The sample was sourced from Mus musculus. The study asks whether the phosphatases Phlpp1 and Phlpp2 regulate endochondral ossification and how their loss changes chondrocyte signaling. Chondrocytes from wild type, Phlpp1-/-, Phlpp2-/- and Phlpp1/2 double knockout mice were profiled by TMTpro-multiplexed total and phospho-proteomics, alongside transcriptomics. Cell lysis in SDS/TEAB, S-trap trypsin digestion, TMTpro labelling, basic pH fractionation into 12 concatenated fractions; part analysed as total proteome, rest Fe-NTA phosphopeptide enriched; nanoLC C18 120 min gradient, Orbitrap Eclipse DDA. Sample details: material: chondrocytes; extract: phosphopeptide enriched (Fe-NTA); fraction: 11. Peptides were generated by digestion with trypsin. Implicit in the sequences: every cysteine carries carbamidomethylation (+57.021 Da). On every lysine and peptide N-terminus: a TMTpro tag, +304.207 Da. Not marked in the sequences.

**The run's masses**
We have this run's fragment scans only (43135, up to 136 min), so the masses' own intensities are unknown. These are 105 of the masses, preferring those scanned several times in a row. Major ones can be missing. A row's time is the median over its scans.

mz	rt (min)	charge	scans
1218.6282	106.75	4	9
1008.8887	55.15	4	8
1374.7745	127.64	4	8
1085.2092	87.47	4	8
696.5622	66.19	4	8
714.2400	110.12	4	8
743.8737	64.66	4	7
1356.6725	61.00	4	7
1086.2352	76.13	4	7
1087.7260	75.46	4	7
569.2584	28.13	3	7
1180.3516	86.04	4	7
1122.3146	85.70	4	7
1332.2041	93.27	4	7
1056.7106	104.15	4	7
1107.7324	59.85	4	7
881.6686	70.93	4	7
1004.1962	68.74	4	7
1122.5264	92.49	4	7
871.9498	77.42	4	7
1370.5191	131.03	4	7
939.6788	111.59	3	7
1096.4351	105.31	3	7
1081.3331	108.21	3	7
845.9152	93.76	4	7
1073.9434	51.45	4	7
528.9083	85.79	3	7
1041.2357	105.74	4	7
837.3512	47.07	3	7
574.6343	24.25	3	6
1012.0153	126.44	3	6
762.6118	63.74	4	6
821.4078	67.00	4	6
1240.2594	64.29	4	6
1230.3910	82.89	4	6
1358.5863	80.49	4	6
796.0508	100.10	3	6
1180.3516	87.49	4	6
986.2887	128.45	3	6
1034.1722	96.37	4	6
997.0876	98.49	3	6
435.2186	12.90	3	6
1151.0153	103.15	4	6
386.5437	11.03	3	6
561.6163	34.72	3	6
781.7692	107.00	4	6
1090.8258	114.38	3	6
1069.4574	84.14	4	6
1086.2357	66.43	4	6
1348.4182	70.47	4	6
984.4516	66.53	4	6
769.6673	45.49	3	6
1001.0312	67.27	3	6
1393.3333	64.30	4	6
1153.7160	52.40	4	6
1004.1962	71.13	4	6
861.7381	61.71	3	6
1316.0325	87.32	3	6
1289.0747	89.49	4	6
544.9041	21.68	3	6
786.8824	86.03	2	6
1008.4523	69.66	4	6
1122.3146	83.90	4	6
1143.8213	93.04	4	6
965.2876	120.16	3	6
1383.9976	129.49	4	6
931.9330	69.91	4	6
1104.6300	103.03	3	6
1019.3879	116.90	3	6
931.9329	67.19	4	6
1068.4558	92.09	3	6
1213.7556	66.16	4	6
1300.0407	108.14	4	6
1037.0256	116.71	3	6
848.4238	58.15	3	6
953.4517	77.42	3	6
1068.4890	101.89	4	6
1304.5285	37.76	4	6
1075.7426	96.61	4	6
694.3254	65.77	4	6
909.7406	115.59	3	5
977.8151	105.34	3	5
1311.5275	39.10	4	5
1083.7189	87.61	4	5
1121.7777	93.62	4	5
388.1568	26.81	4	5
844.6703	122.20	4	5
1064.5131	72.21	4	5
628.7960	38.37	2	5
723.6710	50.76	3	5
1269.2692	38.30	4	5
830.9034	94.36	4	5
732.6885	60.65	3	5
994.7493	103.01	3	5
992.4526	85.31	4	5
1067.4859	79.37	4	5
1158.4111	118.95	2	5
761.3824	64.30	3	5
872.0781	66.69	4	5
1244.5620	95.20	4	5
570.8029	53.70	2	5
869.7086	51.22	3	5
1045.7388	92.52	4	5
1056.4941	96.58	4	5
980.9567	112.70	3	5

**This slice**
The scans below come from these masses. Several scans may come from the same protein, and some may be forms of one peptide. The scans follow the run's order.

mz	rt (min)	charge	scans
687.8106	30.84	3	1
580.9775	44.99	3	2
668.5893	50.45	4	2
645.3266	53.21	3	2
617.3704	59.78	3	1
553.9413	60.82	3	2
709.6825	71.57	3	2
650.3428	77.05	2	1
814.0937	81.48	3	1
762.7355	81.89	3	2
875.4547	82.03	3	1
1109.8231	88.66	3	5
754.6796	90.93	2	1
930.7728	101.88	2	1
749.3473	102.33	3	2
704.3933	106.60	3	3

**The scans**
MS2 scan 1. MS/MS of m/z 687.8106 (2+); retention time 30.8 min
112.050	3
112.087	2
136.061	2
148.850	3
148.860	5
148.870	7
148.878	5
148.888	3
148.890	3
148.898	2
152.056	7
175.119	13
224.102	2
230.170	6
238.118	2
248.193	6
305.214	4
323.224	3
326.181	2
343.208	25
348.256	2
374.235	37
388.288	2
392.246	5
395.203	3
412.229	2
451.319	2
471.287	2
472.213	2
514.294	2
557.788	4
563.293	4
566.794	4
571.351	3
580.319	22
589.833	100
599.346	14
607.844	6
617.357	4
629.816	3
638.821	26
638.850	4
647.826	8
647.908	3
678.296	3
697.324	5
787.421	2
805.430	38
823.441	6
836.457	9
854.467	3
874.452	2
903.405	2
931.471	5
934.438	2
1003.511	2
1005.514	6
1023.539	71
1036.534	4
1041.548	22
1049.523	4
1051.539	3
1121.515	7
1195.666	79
Possible sequences:
#1 S[Phospho]PQPAS[Phospho]PAR (prob. 99%)
Source protein: Synaptopodin (Synpo, E9Q3E2)
Ions assigned: 112.087 -> Imm-R-NH3; 175.119 -> y(1); 305.214 -> tag ion; 326.181 -> y(3)-NH3; 343.208 -> y(3); 412.229 -> y(4)-H3PO4; 471.287 -> b(2)-H3PO4; 472.213 -> b(1); 580.319 -> y(6)-H3PO4; 599.346 -> b(3)-H3PO4; 638.821 -> parent-H3PO4²⁺; 678.296 -> y(6); 697.324 -> b(3); 805.430 -> y(8)-H3PO4; 903.405 -> y(8); 934.438 -> b(6)-H3PO4

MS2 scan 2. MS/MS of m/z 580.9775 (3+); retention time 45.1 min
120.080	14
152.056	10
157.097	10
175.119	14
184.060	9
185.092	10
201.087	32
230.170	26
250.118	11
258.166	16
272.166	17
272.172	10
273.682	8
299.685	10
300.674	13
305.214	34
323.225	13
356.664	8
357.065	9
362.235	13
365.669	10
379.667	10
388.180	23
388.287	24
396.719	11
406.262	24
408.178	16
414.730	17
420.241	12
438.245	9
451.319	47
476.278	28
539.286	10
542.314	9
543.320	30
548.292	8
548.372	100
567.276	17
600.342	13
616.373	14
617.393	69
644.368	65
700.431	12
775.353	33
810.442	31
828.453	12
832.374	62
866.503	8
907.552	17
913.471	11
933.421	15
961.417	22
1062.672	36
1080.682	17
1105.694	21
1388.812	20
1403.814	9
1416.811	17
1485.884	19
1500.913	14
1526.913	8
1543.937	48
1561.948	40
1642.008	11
Possible sequences:
#1 THTPSPTS[Phospho]PK (prob. 98%)
Source protein: Adenylyl cyclase-associated protein 2 (Cap2, Q9CYT6)
Ions assigned: 272.166 -> b(2)²⁺; 305.214 -> tag ion; 406.262 -> b(1); 414.730 -> b(5)²⁺; 451.319 -> y(1); 543.320 -> b(2); 548.292 -> b(8)-H3PO4²⁺; 548.372 -> y(2); 616.373 -> a(3); 617.393 -> y(3)-H3PO4; 644.368 -> b(3); 810.442 -> b(5)-H2O; 828.453 -> b(5); 913.471 -> y(5)

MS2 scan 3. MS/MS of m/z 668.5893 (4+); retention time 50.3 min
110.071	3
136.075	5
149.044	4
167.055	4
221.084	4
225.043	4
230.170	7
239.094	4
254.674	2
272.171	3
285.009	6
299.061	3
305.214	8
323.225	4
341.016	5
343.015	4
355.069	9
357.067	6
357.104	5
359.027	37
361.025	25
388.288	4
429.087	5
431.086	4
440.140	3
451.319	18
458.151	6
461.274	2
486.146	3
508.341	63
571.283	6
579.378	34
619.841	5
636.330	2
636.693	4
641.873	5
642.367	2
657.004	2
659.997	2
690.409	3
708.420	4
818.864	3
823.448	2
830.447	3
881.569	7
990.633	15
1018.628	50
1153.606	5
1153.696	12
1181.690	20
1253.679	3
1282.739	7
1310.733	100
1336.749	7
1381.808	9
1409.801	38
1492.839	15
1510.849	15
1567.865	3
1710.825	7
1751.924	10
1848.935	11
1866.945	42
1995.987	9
Possible sequences: no confident match

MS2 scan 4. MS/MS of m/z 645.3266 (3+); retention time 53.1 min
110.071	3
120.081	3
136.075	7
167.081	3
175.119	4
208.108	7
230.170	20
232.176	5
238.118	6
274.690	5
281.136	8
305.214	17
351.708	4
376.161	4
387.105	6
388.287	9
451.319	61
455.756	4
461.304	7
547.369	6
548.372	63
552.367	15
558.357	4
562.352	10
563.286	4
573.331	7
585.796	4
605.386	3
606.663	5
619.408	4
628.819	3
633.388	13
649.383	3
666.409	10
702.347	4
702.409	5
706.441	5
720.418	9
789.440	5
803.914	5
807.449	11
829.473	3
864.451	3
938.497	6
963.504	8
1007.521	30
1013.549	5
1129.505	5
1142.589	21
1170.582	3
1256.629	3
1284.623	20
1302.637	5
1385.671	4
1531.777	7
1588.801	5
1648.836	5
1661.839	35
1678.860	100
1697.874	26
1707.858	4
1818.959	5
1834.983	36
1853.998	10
Possible sequences:
#1 REFSGGS[Phospho]YNTK (prob. 98%)
Source protein: Serine/threonine-protein kinase MRCK alpha (Cdc42bpa, Q3UU96)
Ions assigned: 120.081 -> Imm-F; 136.075 -> Imm-Y; 305.214 -> tag ion; 451.319 -> y(1); 552.367 -> y(2); 573.331 -> b(2)-NH3; 585.796 -> b(8)-H3PO4²⁺; 649.383 -> y(3)-NH3; 666.409 -> y(3); 829.473 -> y(4); 864.451 -> b(5)-NH3; 938.497 -> b(6); 1007.521 -> b(7)-H3PO4; 1170.582 -> b(8)-H3PO4; 1284.623 -> b(9)-H3PO4; 1385.671 -> b(10)-H3PO4

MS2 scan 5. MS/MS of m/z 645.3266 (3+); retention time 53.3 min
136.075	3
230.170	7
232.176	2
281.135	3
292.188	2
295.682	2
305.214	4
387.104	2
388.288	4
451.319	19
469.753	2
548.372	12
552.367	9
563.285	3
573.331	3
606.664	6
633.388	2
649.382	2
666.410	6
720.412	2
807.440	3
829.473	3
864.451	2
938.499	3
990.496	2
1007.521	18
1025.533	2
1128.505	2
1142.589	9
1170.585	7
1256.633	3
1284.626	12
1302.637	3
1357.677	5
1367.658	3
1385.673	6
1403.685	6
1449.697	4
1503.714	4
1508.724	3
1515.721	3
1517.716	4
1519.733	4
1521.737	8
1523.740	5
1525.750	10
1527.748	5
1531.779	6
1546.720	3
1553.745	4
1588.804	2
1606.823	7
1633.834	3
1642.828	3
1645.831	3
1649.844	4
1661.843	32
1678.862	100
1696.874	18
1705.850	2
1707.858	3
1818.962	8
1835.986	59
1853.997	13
Same precursor as scan 4 and at about the same time. The peaks in common include scan 4's b(6), y(1), y(2), y(3) and y(4).
Possible sequences:
#1 REFSGGS[Phospho]YNTK (prob. 99%)
Source protein: Serine/threonine-protein kinase MRCK alpha (Cdc42bpa, Q3UU96)
Ions assigned: 136.075 -> Imm-Y; 295.682 -> b(2)²⁺; 305.214 -> tag ion; 451.319 -> y(1); 469.753 -> b(6)²⁺; 552.367 -> y(2); 573.331 -> b(2)-NH3; 649.382 -> y(3)-NH3; 666.410 -> y(3); 829.473 -> y(4); 864.451 -> b(5)-NH3; 938.499 -> b(6); 1007.521 -> b(7)-H3PO4; 1170.585 -> b(8)-H3PO4; 1284.626 -> b(9)-H3PO4; 1385.673 -> b(10)-H3PO4

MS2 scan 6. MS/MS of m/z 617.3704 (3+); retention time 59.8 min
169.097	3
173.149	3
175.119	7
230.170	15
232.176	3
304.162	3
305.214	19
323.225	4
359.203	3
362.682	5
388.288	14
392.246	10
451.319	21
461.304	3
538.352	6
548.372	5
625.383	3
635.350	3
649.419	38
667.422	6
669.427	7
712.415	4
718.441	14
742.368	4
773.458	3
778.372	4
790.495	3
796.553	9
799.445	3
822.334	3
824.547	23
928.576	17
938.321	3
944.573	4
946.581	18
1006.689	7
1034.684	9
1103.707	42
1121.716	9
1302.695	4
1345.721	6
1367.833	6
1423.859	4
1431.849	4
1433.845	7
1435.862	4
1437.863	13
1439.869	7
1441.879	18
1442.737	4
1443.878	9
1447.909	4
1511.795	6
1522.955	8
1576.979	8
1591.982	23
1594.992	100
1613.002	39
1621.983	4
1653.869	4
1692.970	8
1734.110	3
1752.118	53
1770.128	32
Possible sequences:
#1 SKPLS[Phospho]PTK (prob. 98%)
Source protein: Crystallin beta-gamma domain containing 1 (Crybg1, A0A0G2JG52)
Ions assigned: 305.214 -> tag ion; 392.246 -> b(1); 451.319 -> y(1); 461.304 -> b(3)²⁺; 649.419 -> y(3); 718.441 -> y(4)-H3PO4; 796.553 -> a(2); 824.547 -> b(2); 928.576 -> y(6)-H3PO4; 1006.689 -> a(4); 1034.684 -> b(4); 1103.707 -> b(5)-H3PO4

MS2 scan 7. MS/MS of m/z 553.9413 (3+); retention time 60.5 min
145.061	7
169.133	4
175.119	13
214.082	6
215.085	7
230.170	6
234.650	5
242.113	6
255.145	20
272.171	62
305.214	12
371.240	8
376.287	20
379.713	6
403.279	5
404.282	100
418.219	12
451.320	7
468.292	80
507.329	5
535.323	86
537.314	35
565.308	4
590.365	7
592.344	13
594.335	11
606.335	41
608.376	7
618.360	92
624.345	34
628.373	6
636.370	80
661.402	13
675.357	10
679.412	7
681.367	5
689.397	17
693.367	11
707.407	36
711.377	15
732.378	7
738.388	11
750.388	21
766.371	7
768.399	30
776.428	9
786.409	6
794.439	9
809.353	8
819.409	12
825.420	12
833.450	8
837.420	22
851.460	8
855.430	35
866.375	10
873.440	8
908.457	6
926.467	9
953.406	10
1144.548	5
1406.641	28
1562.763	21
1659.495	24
Possible sequences:
#1 VMTASGSSS[Phospho]PVPR (prob. 98%)
Source protein: Synaptopodin (Synpo, E9Q3E2)
Ions assigned: 145.061 -> int SG; 175.119 -> y(1); 234.650 -> y(4)²⁺; 255.145 -> y(2)-NH3; 272.171 -> y(2); 305.214 -> tag ion; 371.240 -> y(3); 376.287 -> a(1); 404.282 -> b(1); 468.292 -> y(4); 507.329 -> a(2); 535.323 -> b(2); 537.314 -> y(5)-H3PO4; 608.376 -> a(3); 618.360 -> b(3)-H2O; 624.345 -> y(6)-H3PO4; 636.370 -> b(3); 679.412 -> a(4); 689.397 -> b(4)-H2O; 707.407 -> b(4); 711.377 -> y(7)-H3PO4; 768.399 -> y(8)-H3PO4; 776.428 -> b(5)-H2O; 794.439 -> b(5); 809.353 -> y(7); 833.450 -> b(6)-H2O; 851.460 -> b(6); 855.430 -> y(9)-H3PO4; 866.375 -> y(8); 926.467 -> y(10)-H3PO4; 953.406 -> y(9)

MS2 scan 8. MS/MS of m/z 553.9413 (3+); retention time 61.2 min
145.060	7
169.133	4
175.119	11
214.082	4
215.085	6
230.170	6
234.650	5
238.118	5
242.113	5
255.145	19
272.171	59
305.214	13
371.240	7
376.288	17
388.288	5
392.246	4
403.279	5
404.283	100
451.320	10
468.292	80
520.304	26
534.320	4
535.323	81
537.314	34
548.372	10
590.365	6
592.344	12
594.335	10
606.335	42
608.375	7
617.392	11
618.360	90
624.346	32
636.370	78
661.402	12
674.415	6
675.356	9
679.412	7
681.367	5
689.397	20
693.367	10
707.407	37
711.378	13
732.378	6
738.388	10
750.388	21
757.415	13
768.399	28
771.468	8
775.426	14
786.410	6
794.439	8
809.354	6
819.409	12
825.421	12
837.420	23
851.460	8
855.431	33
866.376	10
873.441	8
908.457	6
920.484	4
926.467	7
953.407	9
The same precursor as scan 7. Shared peaks include scan 7's y(1), y(2), y(3), y(4), y(4)²⁺, y(7), y(8) and y(9).
Possible sequences:
#1 VMTASGSSS[Phospho]PVPR (prob. 98%)
Source protein: Synaptopodin (Synpo, E9Q3E2)
Ions assigned: 145.060 -> int SG; 175.119 -> y(1); 234.650 -> y(4)²⁺; 255.145 -> y(2)-NH3; 272.171 -> y(2); 305.214 -> tag ion; 371.240 -> y(3); 376.288 -> a(1); 404.283 -> b(1); 468.292 -> y(4); 535.323 -> b(2); 537.314 -> y(5)-H3PO4; 608.375 -> a(3); 618.360 -> b(3)-H2O; 624.346 -> y(6)-H3PO4; 636.370 -> b(3); 679.412 -> a(4); 689.397 -> b(4)-H2O; 707.407 -> b(4); 711.378 -> y(7)-H3PO4; 768.399 -> y(8)-H3PO4; 794.439 -> b(5); 809.354 -> y(7); 851.460 -> b(6); 855.431 -> y(9)-H3PO4; 866.376 -> y(8); 920.484 -> b(7)-H2O; 926.467 -> y(10)-H3PO4; 953.407 -> y(9)

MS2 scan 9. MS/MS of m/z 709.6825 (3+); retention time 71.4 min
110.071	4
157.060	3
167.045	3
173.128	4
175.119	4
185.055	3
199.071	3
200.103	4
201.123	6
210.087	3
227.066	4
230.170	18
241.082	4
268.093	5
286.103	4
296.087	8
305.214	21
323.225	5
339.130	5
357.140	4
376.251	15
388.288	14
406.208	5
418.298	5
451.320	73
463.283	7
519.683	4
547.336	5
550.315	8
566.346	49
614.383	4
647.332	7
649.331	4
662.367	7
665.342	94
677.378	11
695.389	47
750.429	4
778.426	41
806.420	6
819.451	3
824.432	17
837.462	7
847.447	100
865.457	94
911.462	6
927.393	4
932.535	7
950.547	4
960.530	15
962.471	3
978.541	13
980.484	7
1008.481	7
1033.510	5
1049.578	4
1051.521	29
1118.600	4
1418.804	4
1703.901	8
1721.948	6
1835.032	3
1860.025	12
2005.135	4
Possible sequences:
#1 ASSDLSIAS[Phospho]SEEDK (prob. 95%)
Source protein: STE20-like serine/threonine-protein kinase (Slk, O54988)
Ions assigned: 173.128 -> int LS-CO; 201.123 -> int LS; 305.214 -> tag ion; 376.251 -> b(1); 451.320 -> y(1); 463.283 -> b(2); 550.315 -> b(3); 566.346 -> y(2); 647.332 -> b(4)-H2O; 665.342 -> b(4); 677.378 -> y(3)-H2O; 695.389 -> y(3); 750.429 -> a(5); 778.426 -> b(5); 806.420 -> y(4)-H2O; 824.432 -> y(4); 837.462 -> a(6); 847.447 -> b(6)-H2O; 865.457 -> b(6); 911.462 -> y(5); 950.547 -> a(7); 960.530 -> b(7)-H2O; 978.541 -> b(7); 980.484 -> y(6)-H3PO4; 1049.578 -> b(8); 1051.521 -> y(7)-H3PO4; 1118.600 -> b(9)-H3PO4

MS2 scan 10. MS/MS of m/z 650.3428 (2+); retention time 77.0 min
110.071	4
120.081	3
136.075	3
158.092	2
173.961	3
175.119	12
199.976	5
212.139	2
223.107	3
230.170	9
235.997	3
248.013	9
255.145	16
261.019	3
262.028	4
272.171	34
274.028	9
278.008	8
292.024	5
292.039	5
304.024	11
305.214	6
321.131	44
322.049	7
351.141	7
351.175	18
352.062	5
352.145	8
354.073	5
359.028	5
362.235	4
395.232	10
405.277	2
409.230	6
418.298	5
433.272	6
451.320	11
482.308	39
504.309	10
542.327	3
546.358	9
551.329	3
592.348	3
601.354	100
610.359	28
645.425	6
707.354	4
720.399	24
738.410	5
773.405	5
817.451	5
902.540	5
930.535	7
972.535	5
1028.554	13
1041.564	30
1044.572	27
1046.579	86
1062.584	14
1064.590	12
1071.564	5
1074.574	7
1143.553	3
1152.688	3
Possible sequences:
#1 GAAFS[Phospho]PIPR (prob. 99%)
Source protein: Synaptopodin (Synpo, E9Q3E2)
Ions assigned: 120.081 -> Imm-F; 158.092 -> y(1)-NH3; 175.119 -> y(1); 255.145 -> y(2)-NH3; 272.171 -> y(2); 305.214 -> tag ion; 362.235 -> b(1); 405.277 -> a(2); 433.272 -> b(2); 482.308 -> y(4); 504.309 -> b(3); 551.329 -> y(5)-H3PO4; 601.354 -> parent-H3PO4²⁺; 720.399 -> b(5)-H3PO4; 817.451 -> b(6)-H3PO4; 930.535 -> b(7)-H3PO4

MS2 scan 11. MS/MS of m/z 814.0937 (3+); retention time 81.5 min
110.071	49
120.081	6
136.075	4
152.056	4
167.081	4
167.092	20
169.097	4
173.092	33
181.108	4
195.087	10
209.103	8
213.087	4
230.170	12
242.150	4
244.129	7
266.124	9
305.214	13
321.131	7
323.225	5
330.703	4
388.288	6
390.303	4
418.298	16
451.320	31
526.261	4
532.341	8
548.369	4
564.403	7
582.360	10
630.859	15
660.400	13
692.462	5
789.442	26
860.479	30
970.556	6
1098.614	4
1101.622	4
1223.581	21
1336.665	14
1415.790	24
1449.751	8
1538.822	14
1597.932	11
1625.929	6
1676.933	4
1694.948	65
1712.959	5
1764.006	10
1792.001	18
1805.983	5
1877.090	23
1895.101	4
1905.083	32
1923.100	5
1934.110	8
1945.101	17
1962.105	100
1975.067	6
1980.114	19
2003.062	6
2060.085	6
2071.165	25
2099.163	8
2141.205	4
Possible sequences:
#1 LNQEALQTGRPLS[Phospho]PIGHAPG (prob. 99%)
Source protein: Synaptopodin (Synpo, E9Q3E2)
Ions assigned: 110.071 -> Imm-H; 167.092 -> int GH-CO; 169.097 -> int AP; 173.092 -> y(2); 181.108 -> int HA-CO; 195.087 -> int GH; 209.103 -> int HA; 242.150 -> int LQ; 244.129 -> y(3); 266.124 -> int GHA; 305.214 -> tag ion; 390.303 -> a(1); 418.298 -> b(1); 532.341 -> b(2); 660.400 -> b(3); 789.442 -> b(4); 860.479 -> b(5); 1101.622 -> b(7); 1415.790 -> b(10); 1597.932 -> a(12); 1625.929 -> b(12); 1694.948 -> b(13)-H3PO4; 1792.001 -> b(14)-H3PO4; 1905.083 -> b(15)-H3PO4; 1962.105 -> b(16)-H3PO4; 1975.067 -> a(15); 2003.062 -> b(15); 2060.085 -> b(16); 2099.163 -> b(17)-H3PO4

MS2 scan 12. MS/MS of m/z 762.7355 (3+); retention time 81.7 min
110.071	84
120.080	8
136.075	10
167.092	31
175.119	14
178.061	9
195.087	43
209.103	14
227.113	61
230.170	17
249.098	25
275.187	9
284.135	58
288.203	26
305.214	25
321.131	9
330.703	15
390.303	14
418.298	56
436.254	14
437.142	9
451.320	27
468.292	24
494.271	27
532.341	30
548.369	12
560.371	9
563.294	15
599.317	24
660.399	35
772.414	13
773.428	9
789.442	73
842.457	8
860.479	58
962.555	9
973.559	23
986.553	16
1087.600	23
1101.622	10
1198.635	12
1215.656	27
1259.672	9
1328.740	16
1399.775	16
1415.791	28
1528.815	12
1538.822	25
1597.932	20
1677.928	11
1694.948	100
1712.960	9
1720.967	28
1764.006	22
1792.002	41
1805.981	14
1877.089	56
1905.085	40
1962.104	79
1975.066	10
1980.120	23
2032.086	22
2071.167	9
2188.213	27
Compared with scan 11, the neutral mass is about 154.07 Da lighter. The peaks in common include that scan's b(1), b(2), b(3), b(4), b(5), b(7) and b(10).
Possible sequences:
#1 LNQEALQTGRPLS[Phospho]PIGHA (prob. 99%)
Source protein: Synaptopodin (Synpo, E9Q3E2)
Ions assigned: 110.071 -> Imm-H; 167.092 -> int GH-CO; 195.087 -> int GH; 209.103 -> y(2)-H2O; 227.113 -> y(2); 284.135 -> y(3); 305.214 -> tag ion; 390.303 -> a(1); 418.298 -> b(1); 494.271 -> y(5); 532.341 -> b(2); 563.294 -> y(6)-H3PO4; 660.399 -> b(3); 772.414 -> b(4)-NH3; 773.428 -> y(8)-H3PO4; 789.442 -> b(4); 860.479 -> b(5); 973.559 -> b(6); 986.553 -> y(10)-H3PO4; 1087.600 -> y(11)-H3PO4; 1101.622 -> b(7); 1215.656 -> y(12)-H3PO4; 1328.740 -> y(13)-H3PO4; 1399.775 -> y(14)-H3PO4; 1415.791 -> b(10); 1528.815 -> y(15)-H3PO4; 1694.948 -> b(13)-H3PO4; 1792.002 -> b(14)-H3PO4; 1905.085 -> b(15)-H3PO4; 1962.104 -> b(16)-H3PO4

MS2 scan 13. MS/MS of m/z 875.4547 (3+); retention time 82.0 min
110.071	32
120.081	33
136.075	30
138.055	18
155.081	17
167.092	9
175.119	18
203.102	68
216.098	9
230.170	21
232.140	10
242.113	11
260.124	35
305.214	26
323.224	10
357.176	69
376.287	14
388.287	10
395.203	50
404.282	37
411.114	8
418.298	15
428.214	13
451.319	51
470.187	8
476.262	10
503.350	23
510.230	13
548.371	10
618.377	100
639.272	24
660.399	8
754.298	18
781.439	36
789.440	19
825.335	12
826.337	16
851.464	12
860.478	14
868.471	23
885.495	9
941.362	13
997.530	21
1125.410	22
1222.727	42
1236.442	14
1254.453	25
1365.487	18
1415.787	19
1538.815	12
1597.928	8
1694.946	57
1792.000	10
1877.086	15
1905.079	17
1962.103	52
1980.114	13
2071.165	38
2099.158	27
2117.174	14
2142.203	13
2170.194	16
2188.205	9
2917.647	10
Relative to scan 11, this peptide measures about 184.08 Da heavier. Recurring here: that scan's b(1), b(3), b(4), b(5) and b(10). Shifted by that mass: scan 11's y(2) to 357.176 (y(4) here), y(3) to 428.214 (y(5) here).
Possible sequences:
#1 LNQEALQTGRPLS[Phospho]PIGHAPGPS (prob. 98%)
Source protein: Synaptopodin (Synpo, E9Q3E2)
Ions assigned: 110.071 -> Imm-H; 203.102 -> y(2); 242.113 -> y(3)-H2O; 260.124 -> y(3); 305.214 -> tag ion; 357.176 -> y(4); 418.298 -> b(1); 428.214 -> y(5); 476.262 -> int PIGHA; 660.399 -> b(3); 789.440 -> b(4); 860.478 -> b(5); 1415.787 -> b(10); 1694.946 -> b(13)-H3PO4; 1792.000 -> b(14)-H3PO4; 1905.079 -> b(15)-H3PO4; 1962.103 -> b(16)-H3PO4; 2099.158 -> b(17)-H3PO4; 2170.194 -> b(18)-H3PO4

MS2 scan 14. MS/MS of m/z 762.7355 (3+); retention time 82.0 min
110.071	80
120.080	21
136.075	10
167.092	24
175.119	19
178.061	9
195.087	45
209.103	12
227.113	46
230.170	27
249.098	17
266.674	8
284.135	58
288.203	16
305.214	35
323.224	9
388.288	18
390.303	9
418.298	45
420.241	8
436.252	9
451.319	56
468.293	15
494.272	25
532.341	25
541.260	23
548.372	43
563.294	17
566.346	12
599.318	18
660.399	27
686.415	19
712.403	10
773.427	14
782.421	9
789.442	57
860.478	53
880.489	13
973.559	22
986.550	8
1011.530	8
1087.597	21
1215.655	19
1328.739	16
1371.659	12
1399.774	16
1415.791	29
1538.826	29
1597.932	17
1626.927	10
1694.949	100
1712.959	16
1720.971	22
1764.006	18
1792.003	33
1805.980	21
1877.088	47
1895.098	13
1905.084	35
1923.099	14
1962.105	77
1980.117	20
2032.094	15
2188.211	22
Same precursor as scan 12 and at about the same time. The peaks in common include scan 12's b(3), b(4), b(5), b(6), b(10), y(2), y(3) and y(5).
Possible sequences:
#1 LNQEALQTGRPLS[Phospho]PIGHA (prob. 99%)
Source protein: Synaptopodin (Synpo, E9Q3E2)
Ions assigned: 110.071 -> Imm-H; 167.092 -> int GH-CO; 195.087 -> int GH; 209.103 -> y(2)-H2O; 227.113 -> y(2); 284.135 -> y(3); 305.214 -> tag ion; 390.303 -> a(1); 418.298 -> b(1); 494.272 -> y(5); 532.341 -> b(2); 563.294 -> y(6)-H3PO4; 660.399 -> b(3); 773.427 -> y(8)-H3PO4; 789.442 -> b(4); 860.478 -> b(5); 973.559 -> b(6); 986.550 -> y(10)-H3PO4; 1087.597 -> y(11)-H3PO4; 1215.655 -> y(12)-H3PO4; 1328.739 -> y(13)-H3PO4; 1399.774 -> y(14)-H3PO4; 1415.791 -> b(10); 1694.949 -> b(13)-H3PO4; 1792.003 -> b(14)-H3PO4; 1905.084 -> b(15)-H3PO4; 1962.105 -> b(16)-H3PO4

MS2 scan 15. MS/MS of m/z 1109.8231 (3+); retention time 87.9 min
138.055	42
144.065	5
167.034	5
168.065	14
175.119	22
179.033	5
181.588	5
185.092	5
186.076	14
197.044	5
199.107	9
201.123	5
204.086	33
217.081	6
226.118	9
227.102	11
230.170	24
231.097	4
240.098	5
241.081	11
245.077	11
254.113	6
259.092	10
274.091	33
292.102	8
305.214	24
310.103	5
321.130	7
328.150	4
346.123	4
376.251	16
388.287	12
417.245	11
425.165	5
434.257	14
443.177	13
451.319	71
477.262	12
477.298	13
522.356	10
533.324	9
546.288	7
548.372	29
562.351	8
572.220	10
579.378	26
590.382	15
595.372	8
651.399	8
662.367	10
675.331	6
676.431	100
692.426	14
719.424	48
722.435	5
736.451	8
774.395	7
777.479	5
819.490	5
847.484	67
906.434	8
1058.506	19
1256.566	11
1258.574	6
Possible sequences:
#1 ATLEQPETDEVEQVS[Phospho]ES[Phospho]NSIEELER as its M+2 isotope (prob. 35%)
#2 ATLEQPETDEVEQVS[Phospho]ESNS[Phospho]IEELER as its M+2 isotope (prob. 30%)
#3 ATLEQPET[Phospho]DEVEQVSES[Phospho]NSIEELER as its M+2 isotope (prob. 15%)
#4 ATLEQPET[Phospho]DEVEQVSESNS[Phospho]IEELER as its M+2 isotope (prob. 10%)
#5 other (prob. 10%)
The doubt is over which residue is modified.
Source protein: STE20-like serine/threonine-protein kinase (Slk, O54988)
Ions assigned (top candidate): 175.119 -> y(1); 305.214 -> tag ion; 328.150 -> int PET; 346.123 -> int ETD; 376.251 -> b(1); 417.245 -> y(3); 443.177 -> int PETD; 477.298 -> b(2); 546.288 -> y(4); 572.220 -> int PETDE; 590.382 -> b(3); 675.331 -> y(5); 719.424 -> b(4); 819.490 -> a(5); 847.484 -> b(5); 1058.506 -> y(9)-H3PO4

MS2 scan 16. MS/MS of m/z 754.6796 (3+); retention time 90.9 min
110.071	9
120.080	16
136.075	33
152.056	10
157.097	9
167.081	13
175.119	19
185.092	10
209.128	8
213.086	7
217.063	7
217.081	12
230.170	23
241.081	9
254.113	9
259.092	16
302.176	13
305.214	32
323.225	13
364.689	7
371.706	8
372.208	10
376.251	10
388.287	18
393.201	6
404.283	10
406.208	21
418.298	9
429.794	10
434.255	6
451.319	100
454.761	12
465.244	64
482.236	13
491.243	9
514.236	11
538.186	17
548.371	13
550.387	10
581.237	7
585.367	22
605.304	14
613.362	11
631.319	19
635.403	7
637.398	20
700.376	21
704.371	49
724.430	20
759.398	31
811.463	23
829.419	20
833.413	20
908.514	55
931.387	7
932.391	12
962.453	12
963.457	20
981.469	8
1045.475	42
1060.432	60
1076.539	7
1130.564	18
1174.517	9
Possible sequences:
#1 CPS[Phospho]PTM[Oxidation]S[Phospho]LPSSWK (prob. 90%)
#2 CPS[Phospho]PT[Phospho]M[Oxidation]SLPSSWK (prob. 5%)
The doubt is over which residue is modified.
Source protein: Synaptopodin (Synpo, E9Q3E2)
Ions assigned (top candidate): 305.214 -> tag ion; 451.319 -> y(1); 454.761 -> y(5)²⁺; 465.244 -> b(1); 631.319 -> b(3)-H3PO4; 637.398 -> y(2); 724.430 -> y(3); 811.463 -> y(4); 829.419 -> b(5)-H3PO4; 908.514 -> y(5)

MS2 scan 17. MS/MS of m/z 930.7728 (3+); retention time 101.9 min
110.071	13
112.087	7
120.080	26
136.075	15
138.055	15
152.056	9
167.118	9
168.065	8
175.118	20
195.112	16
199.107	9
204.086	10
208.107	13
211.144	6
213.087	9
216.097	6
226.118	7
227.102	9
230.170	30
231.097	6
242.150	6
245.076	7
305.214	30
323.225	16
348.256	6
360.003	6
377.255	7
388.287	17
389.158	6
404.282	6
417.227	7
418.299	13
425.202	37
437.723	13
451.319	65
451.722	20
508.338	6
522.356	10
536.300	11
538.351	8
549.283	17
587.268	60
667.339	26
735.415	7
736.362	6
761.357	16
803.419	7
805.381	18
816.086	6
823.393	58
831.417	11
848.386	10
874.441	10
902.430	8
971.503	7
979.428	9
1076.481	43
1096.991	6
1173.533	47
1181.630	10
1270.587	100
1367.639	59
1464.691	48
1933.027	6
Possible sequences:
#1 GSSMSS[Phospho]PPPLPPPPPMSPSWSER as its M+1 isotope (prob. 60%)
#2 GSSMS[Phospho]SPPPLPPPPPMSPSWSER as its M+1 isotope (prob. 40%)
The doubt is over which residue is modified.
Source protein: Synaptopodin (Synpo, E9Q3E2)
Ions assigned (top candidate): 112.087 -> Imm-R-NH3; 167.118 -> int PP-CO; 175.118 -> y(1); 195.112 -> int PP; 211.144 -> int PL; 305.214 -> tag ion; 536.300 -> b(3); 587.268 -> y(10)²⁺; 667.339 -> b(4); 736.362 -> b(5)-H2O; 761.357 -> y(6); 823.393 -> b(6)-H3PO4; 848.386 -> y(7); 979.428 -> y(8); 1076.481 -> y(9); 1173.533 -> y(10); 1270.587 -> y(11); 1367.639 -> y(12); 1464.691 -> y(13)

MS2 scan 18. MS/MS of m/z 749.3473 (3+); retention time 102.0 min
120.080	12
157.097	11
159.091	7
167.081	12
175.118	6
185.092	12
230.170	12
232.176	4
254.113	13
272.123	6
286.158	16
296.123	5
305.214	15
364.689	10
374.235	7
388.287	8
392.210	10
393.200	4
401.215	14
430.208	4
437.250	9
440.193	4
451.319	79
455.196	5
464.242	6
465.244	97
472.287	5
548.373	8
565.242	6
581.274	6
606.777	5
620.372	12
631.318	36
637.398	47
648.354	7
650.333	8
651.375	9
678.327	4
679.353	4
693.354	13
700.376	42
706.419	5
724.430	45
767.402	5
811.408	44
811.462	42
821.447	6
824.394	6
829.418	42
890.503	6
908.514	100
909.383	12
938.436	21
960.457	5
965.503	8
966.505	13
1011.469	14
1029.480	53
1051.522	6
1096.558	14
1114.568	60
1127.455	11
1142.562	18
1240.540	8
Against scan 16, this peptide measures about 16.00 Da lighter. Recurring here: scan 16's b(1), y(1), y(2), y(3), y(4) and y(5).
Possible sequences:
#1 CPS[Phospho]PTMS[Phospho]LPSSWK (prob. 95%)
Source protein: Synaptopodin (Synpo, E9Q3E2)
Ions assigned: 157.097 -> int PS-CO; 159.091 -> Imm-W; 167.081 -> int PS-H2O; 185.092 -> int PS; 254.113 -> int PSS-H2O; 272.123 -> int PSS; 305.214 -> tag ion; 437.250 -> a(1); 451.319 -> y(1); 465.244 -> b(1); 620.372 -> y(2)-NH3; 631.318 -> b(3)-H3PO4; 637.398 -> y(2); 706.419 -> y(3)-H2O; 724.430 -> y(3); 811.462 -> y(4); 829.418 -> b(5)-H3PO4; 890.503 -> y(5)-H2O; 908.514 -> y(5); 909.383 -> b(5)-H2O; 960.457 -> b(6)-H3PO4; 1127.455 -> b(7)-H3PO4; 1240.540 -> b(8)-H3PO4

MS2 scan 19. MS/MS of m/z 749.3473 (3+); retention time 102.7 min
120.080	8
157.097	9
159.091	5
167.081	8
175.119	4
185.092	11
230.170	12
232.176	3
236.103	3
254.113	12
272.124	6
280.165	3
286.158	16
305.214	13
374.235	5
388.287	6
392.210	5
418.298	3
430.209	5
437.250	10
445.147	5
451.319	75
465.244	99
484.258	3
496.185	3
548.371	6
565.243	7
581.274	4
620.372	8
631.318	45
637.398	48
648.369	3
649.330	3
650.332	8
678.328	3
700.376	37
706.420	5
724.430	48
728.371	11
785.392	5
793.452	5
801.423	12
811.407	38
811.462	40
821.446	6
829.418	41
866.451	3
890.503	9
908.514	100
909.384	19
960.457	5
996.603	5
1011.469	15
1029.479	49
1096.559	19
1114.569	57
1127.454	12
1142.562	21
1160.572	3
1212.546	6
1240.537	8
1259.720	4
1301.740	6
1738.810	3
Same precursor as scan 18. The peaks in common include scan 18's b(1), y(1), y(2), y(3), y(4) and y(5).
Possible sequences:
#1 CPS[Phospho]PTMS[Phospho]LPSSWK (prob. 90%)
#2 CPSPT[Phospho]MS[Phospho]LPSSWK (prob. 10%)
The doubt is over which residue is modified.
Source protein: Synaptopodin (Synpo, E9Q3E2)
Ions assigned (top candidate): 157.097 -> int PS-CO; 159.091 -> Imm-W; 167.081 -> int PS-H2O; 185.092 -> int PS; 254.113 -> int PSS-H2O; 272.124 -> int PSS; 305.214 -> tag ion; 437.250 -> a(1); 451.319 -> y(1); 465.244 -> b(1); 620.372 -> y(2)-NH3; 631.318 -> b(3)-H3PO4; 637.398 -> y(2); 706.420 -> y(3)-H2O; 724.430 -> y(3); 728.371 -> b(4)-H3PO4; 793.452 -> y(4)-H2O; 811.462 -> y(4); 829.418 -> b(5)-H3PO4; 890.503 -> y(5)-H2O; 908.514 -> y(5); 909.384 -> b(5)-H2O; 960.457 -> b(6)-H3PO4; 1127.454 -> b(7)-H3PO4; 1240.537 -> b(8)-H3PO4

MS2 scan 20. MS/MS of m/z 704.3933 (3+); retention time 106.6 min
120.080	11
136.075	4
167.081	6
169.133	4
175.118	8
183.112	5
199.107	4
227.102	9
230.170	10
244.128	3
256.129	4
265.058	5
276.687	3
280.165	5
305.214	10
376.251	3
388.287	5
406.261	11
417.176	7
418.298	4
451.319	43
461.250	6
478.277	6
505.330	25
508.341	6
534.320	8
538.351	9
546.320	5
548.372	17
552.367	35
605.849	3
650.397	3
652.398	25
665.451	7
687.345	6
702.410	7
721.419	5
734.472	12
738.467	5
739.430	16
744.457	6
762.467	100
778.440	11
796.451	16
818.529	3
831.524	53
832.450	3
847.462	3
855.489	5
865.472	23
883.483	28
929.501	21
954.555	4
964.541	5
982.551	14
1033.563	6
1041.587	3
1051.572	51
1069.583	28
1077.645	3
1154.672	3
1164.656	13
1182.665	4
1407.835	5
Possible sequences:
#1 TVFSGSVSIPS[Phospho]ITK (prob. 99%)
Source protein: Serine/threonine-protein kinase MRCK alpha (Cdc42bpa, Q3UU96)
Ions assigned: 120.080 -> Imm-F; 244.128 -> int GSV; 265.058 -> int PS[Phospho]; 276.687 -> y(2)²⁺; 305.214 -> tag ion; 406.261 -> b(1); 451.319 -> y(1); 505.330 -> b(2); 552.367 -> y(2); 652.398 -> b(3); 665.451 -> y(3); 721.419 -> b(4)-H2O; 734.472 -> y(4)-H3PO4; 739.430 -> b(4); 778.440 -> b(5)-H2O; 796.451 -> b(5); 831.524 -> y(5)-H3PO4; 832.450 -> y(4); 855.489 -> a(6); 865.472 -> b(6)-H2O; 883.483 -> b(6); 929.501 -> y(5); 954.555 -> a(7); 964.541 -> b(7)-H2O; 982.551 -> b(7); 1041.587 -> a(8); 1051.572 -> b(8)-H2O; 1069.583 -> b(8); 1154.672 -> a(9); 1164.656 -> b(9)-H2O; 1182.665 -> b(9)

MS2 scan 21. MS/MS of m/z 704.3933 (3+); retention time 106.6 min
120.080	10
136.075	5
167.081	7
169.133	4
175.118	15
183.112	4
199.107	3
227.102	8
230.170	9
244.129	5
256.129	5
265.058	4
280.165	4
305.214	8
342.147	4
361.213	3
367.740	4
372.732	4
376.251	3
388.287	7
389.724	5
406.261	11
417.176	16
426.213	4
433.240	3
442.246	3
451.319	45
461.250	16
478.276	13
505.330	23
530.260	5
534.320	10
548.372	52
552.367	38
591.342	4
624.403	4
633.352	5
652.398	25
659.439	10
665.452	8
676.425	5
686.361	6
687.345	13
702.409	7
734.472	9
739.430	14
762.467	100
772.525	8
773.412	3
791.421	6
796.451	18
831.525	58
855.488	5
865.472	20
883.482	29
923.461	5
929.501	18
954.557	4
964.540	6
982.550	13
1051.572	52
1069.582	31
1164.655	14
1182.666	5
The same precursor as scan 20 and at about the same time. The peaks in common include scan 20's b(6), b(7), b(8), b(9), y(1), y(2), y(3) and y(5).
Possible sequences:
#1 TVFSGSVSIPS[Phospho]ITK (prob. 99%)
Source protein: Serine/threonine-protein kinase MRCK alpha (Cdc42bpa, Q3UU96)
Ions assigned: 120.080 -> Imm-F; 244.129 -> int GSV; 265.058 -> int PS[Phospho]; 305.214 -> tag ion; 367.740 -> y(4)-H3PO4²⁺; 406.261 -> b(1); 451.319 -> y(1); 505.330 -> b(2); 552.367 -> y(2); 624.403 -> a(3); 652.398 -> b(3); 665.452 -> y(3); 734.472 -> y(4)-H3PO4; 739.430 -> b(4); 796.451 -> b(5); 831.525 -> y(5)-H3PO4; 855.488 -> a(6); 865.472 -> b(6)-H2O; 883.482 -> b(6); 929.501 -> y(5); 954.557 -> a(7); 964.540 -> b(7)-H2O; 982.550 -> b(7); 1051.572 -> b(8)-H2O; 1069.582 -> b(8); 1164.655 -> b(9)-H2O; 1182.666 -> b(9)

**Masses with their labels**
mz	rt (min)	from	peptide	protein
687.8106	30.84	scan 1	S[Phospho]PQPAS[Phospho]PAR	Synpo
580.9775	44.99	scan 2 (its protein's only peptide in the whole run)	THTPSPTS[Phospho]PK	Cap2 (rests on one peptide)
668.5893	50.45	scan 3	unknown	-
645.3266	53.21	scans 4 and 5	REFSGGS[Phospho]YNTK	Cdc42bpa
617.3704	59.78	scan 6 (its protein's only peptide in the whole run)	SKPLS[Phospho]PTK	Crybg1 (rests on one peptide)
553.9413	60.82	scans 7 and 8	VMTASGSSS[Phospho]PVPR	Synpo
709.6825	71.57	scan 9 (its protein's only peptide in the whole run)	ASSDLSIAS[Phospho]SEEDK	Slk (rests on one peptide)
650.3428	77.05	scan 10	GAAFS[Phospho]PIPR	Synpo
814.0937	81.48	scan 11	LNQEALQTGRPLS[Phospho]PIGHAPG	Synpo
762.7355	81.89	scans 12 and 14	LNQEALQTGRPLS[Phospho]PIGHA	Synpo
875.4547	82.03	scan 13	LNQEALQTGRPLS[Phospho]PIGHAPGPS	Synpo
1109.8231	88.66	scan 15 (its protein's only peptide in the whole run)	ATLEQPETDEVEQVS[Phospho]ES[Phospho]NSIEELER as its M+2 isotope (site uncertain)	Slk (rests on one peptide)
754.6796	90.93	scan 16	CPS[Phospho]PTM[Oxidation]S[Phospho]LPSSWK (site uncertain)	Synpo
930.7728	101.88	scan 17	GSSMSS[Phospho]PPPLPPPPPMSPSWSER as its M+1 isotope (site uncertain)	Synpo
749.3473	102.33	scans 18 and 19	CPS[Phospho]PTMS[Phospho]LPSSWK	Synpo
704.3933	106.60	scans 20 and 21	TVFSGSVSIPS[Phospho]ITK	Cdc42bpa

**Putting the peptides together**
- Scans 1, 7, 8, 10, 11, 12, 13, 14, 16, 17, 18 and 19: 8 peptides of Synaptopodin (Synpo, E9Q3E2). These scans cover residues 110-122, 190-211, 738-750, 917-939, 1002-1010 and 1014-1022 of its 1100 residues.
- Scans 4, 5, 20 and 21: 2 peptides of Serine/threonine-protein kinase MRCK alpha (Cdc42bpa, Q3UU96). These scans cover residues 1593-1606 and 1635-1645 of its 1719 residues.
- Scans 9 and 15: 2 peptides of STE20-like serine/threonine-protein kinase (Slk, O54988). These scans cover residues 339-352 and 629-653 of its 1233 residues.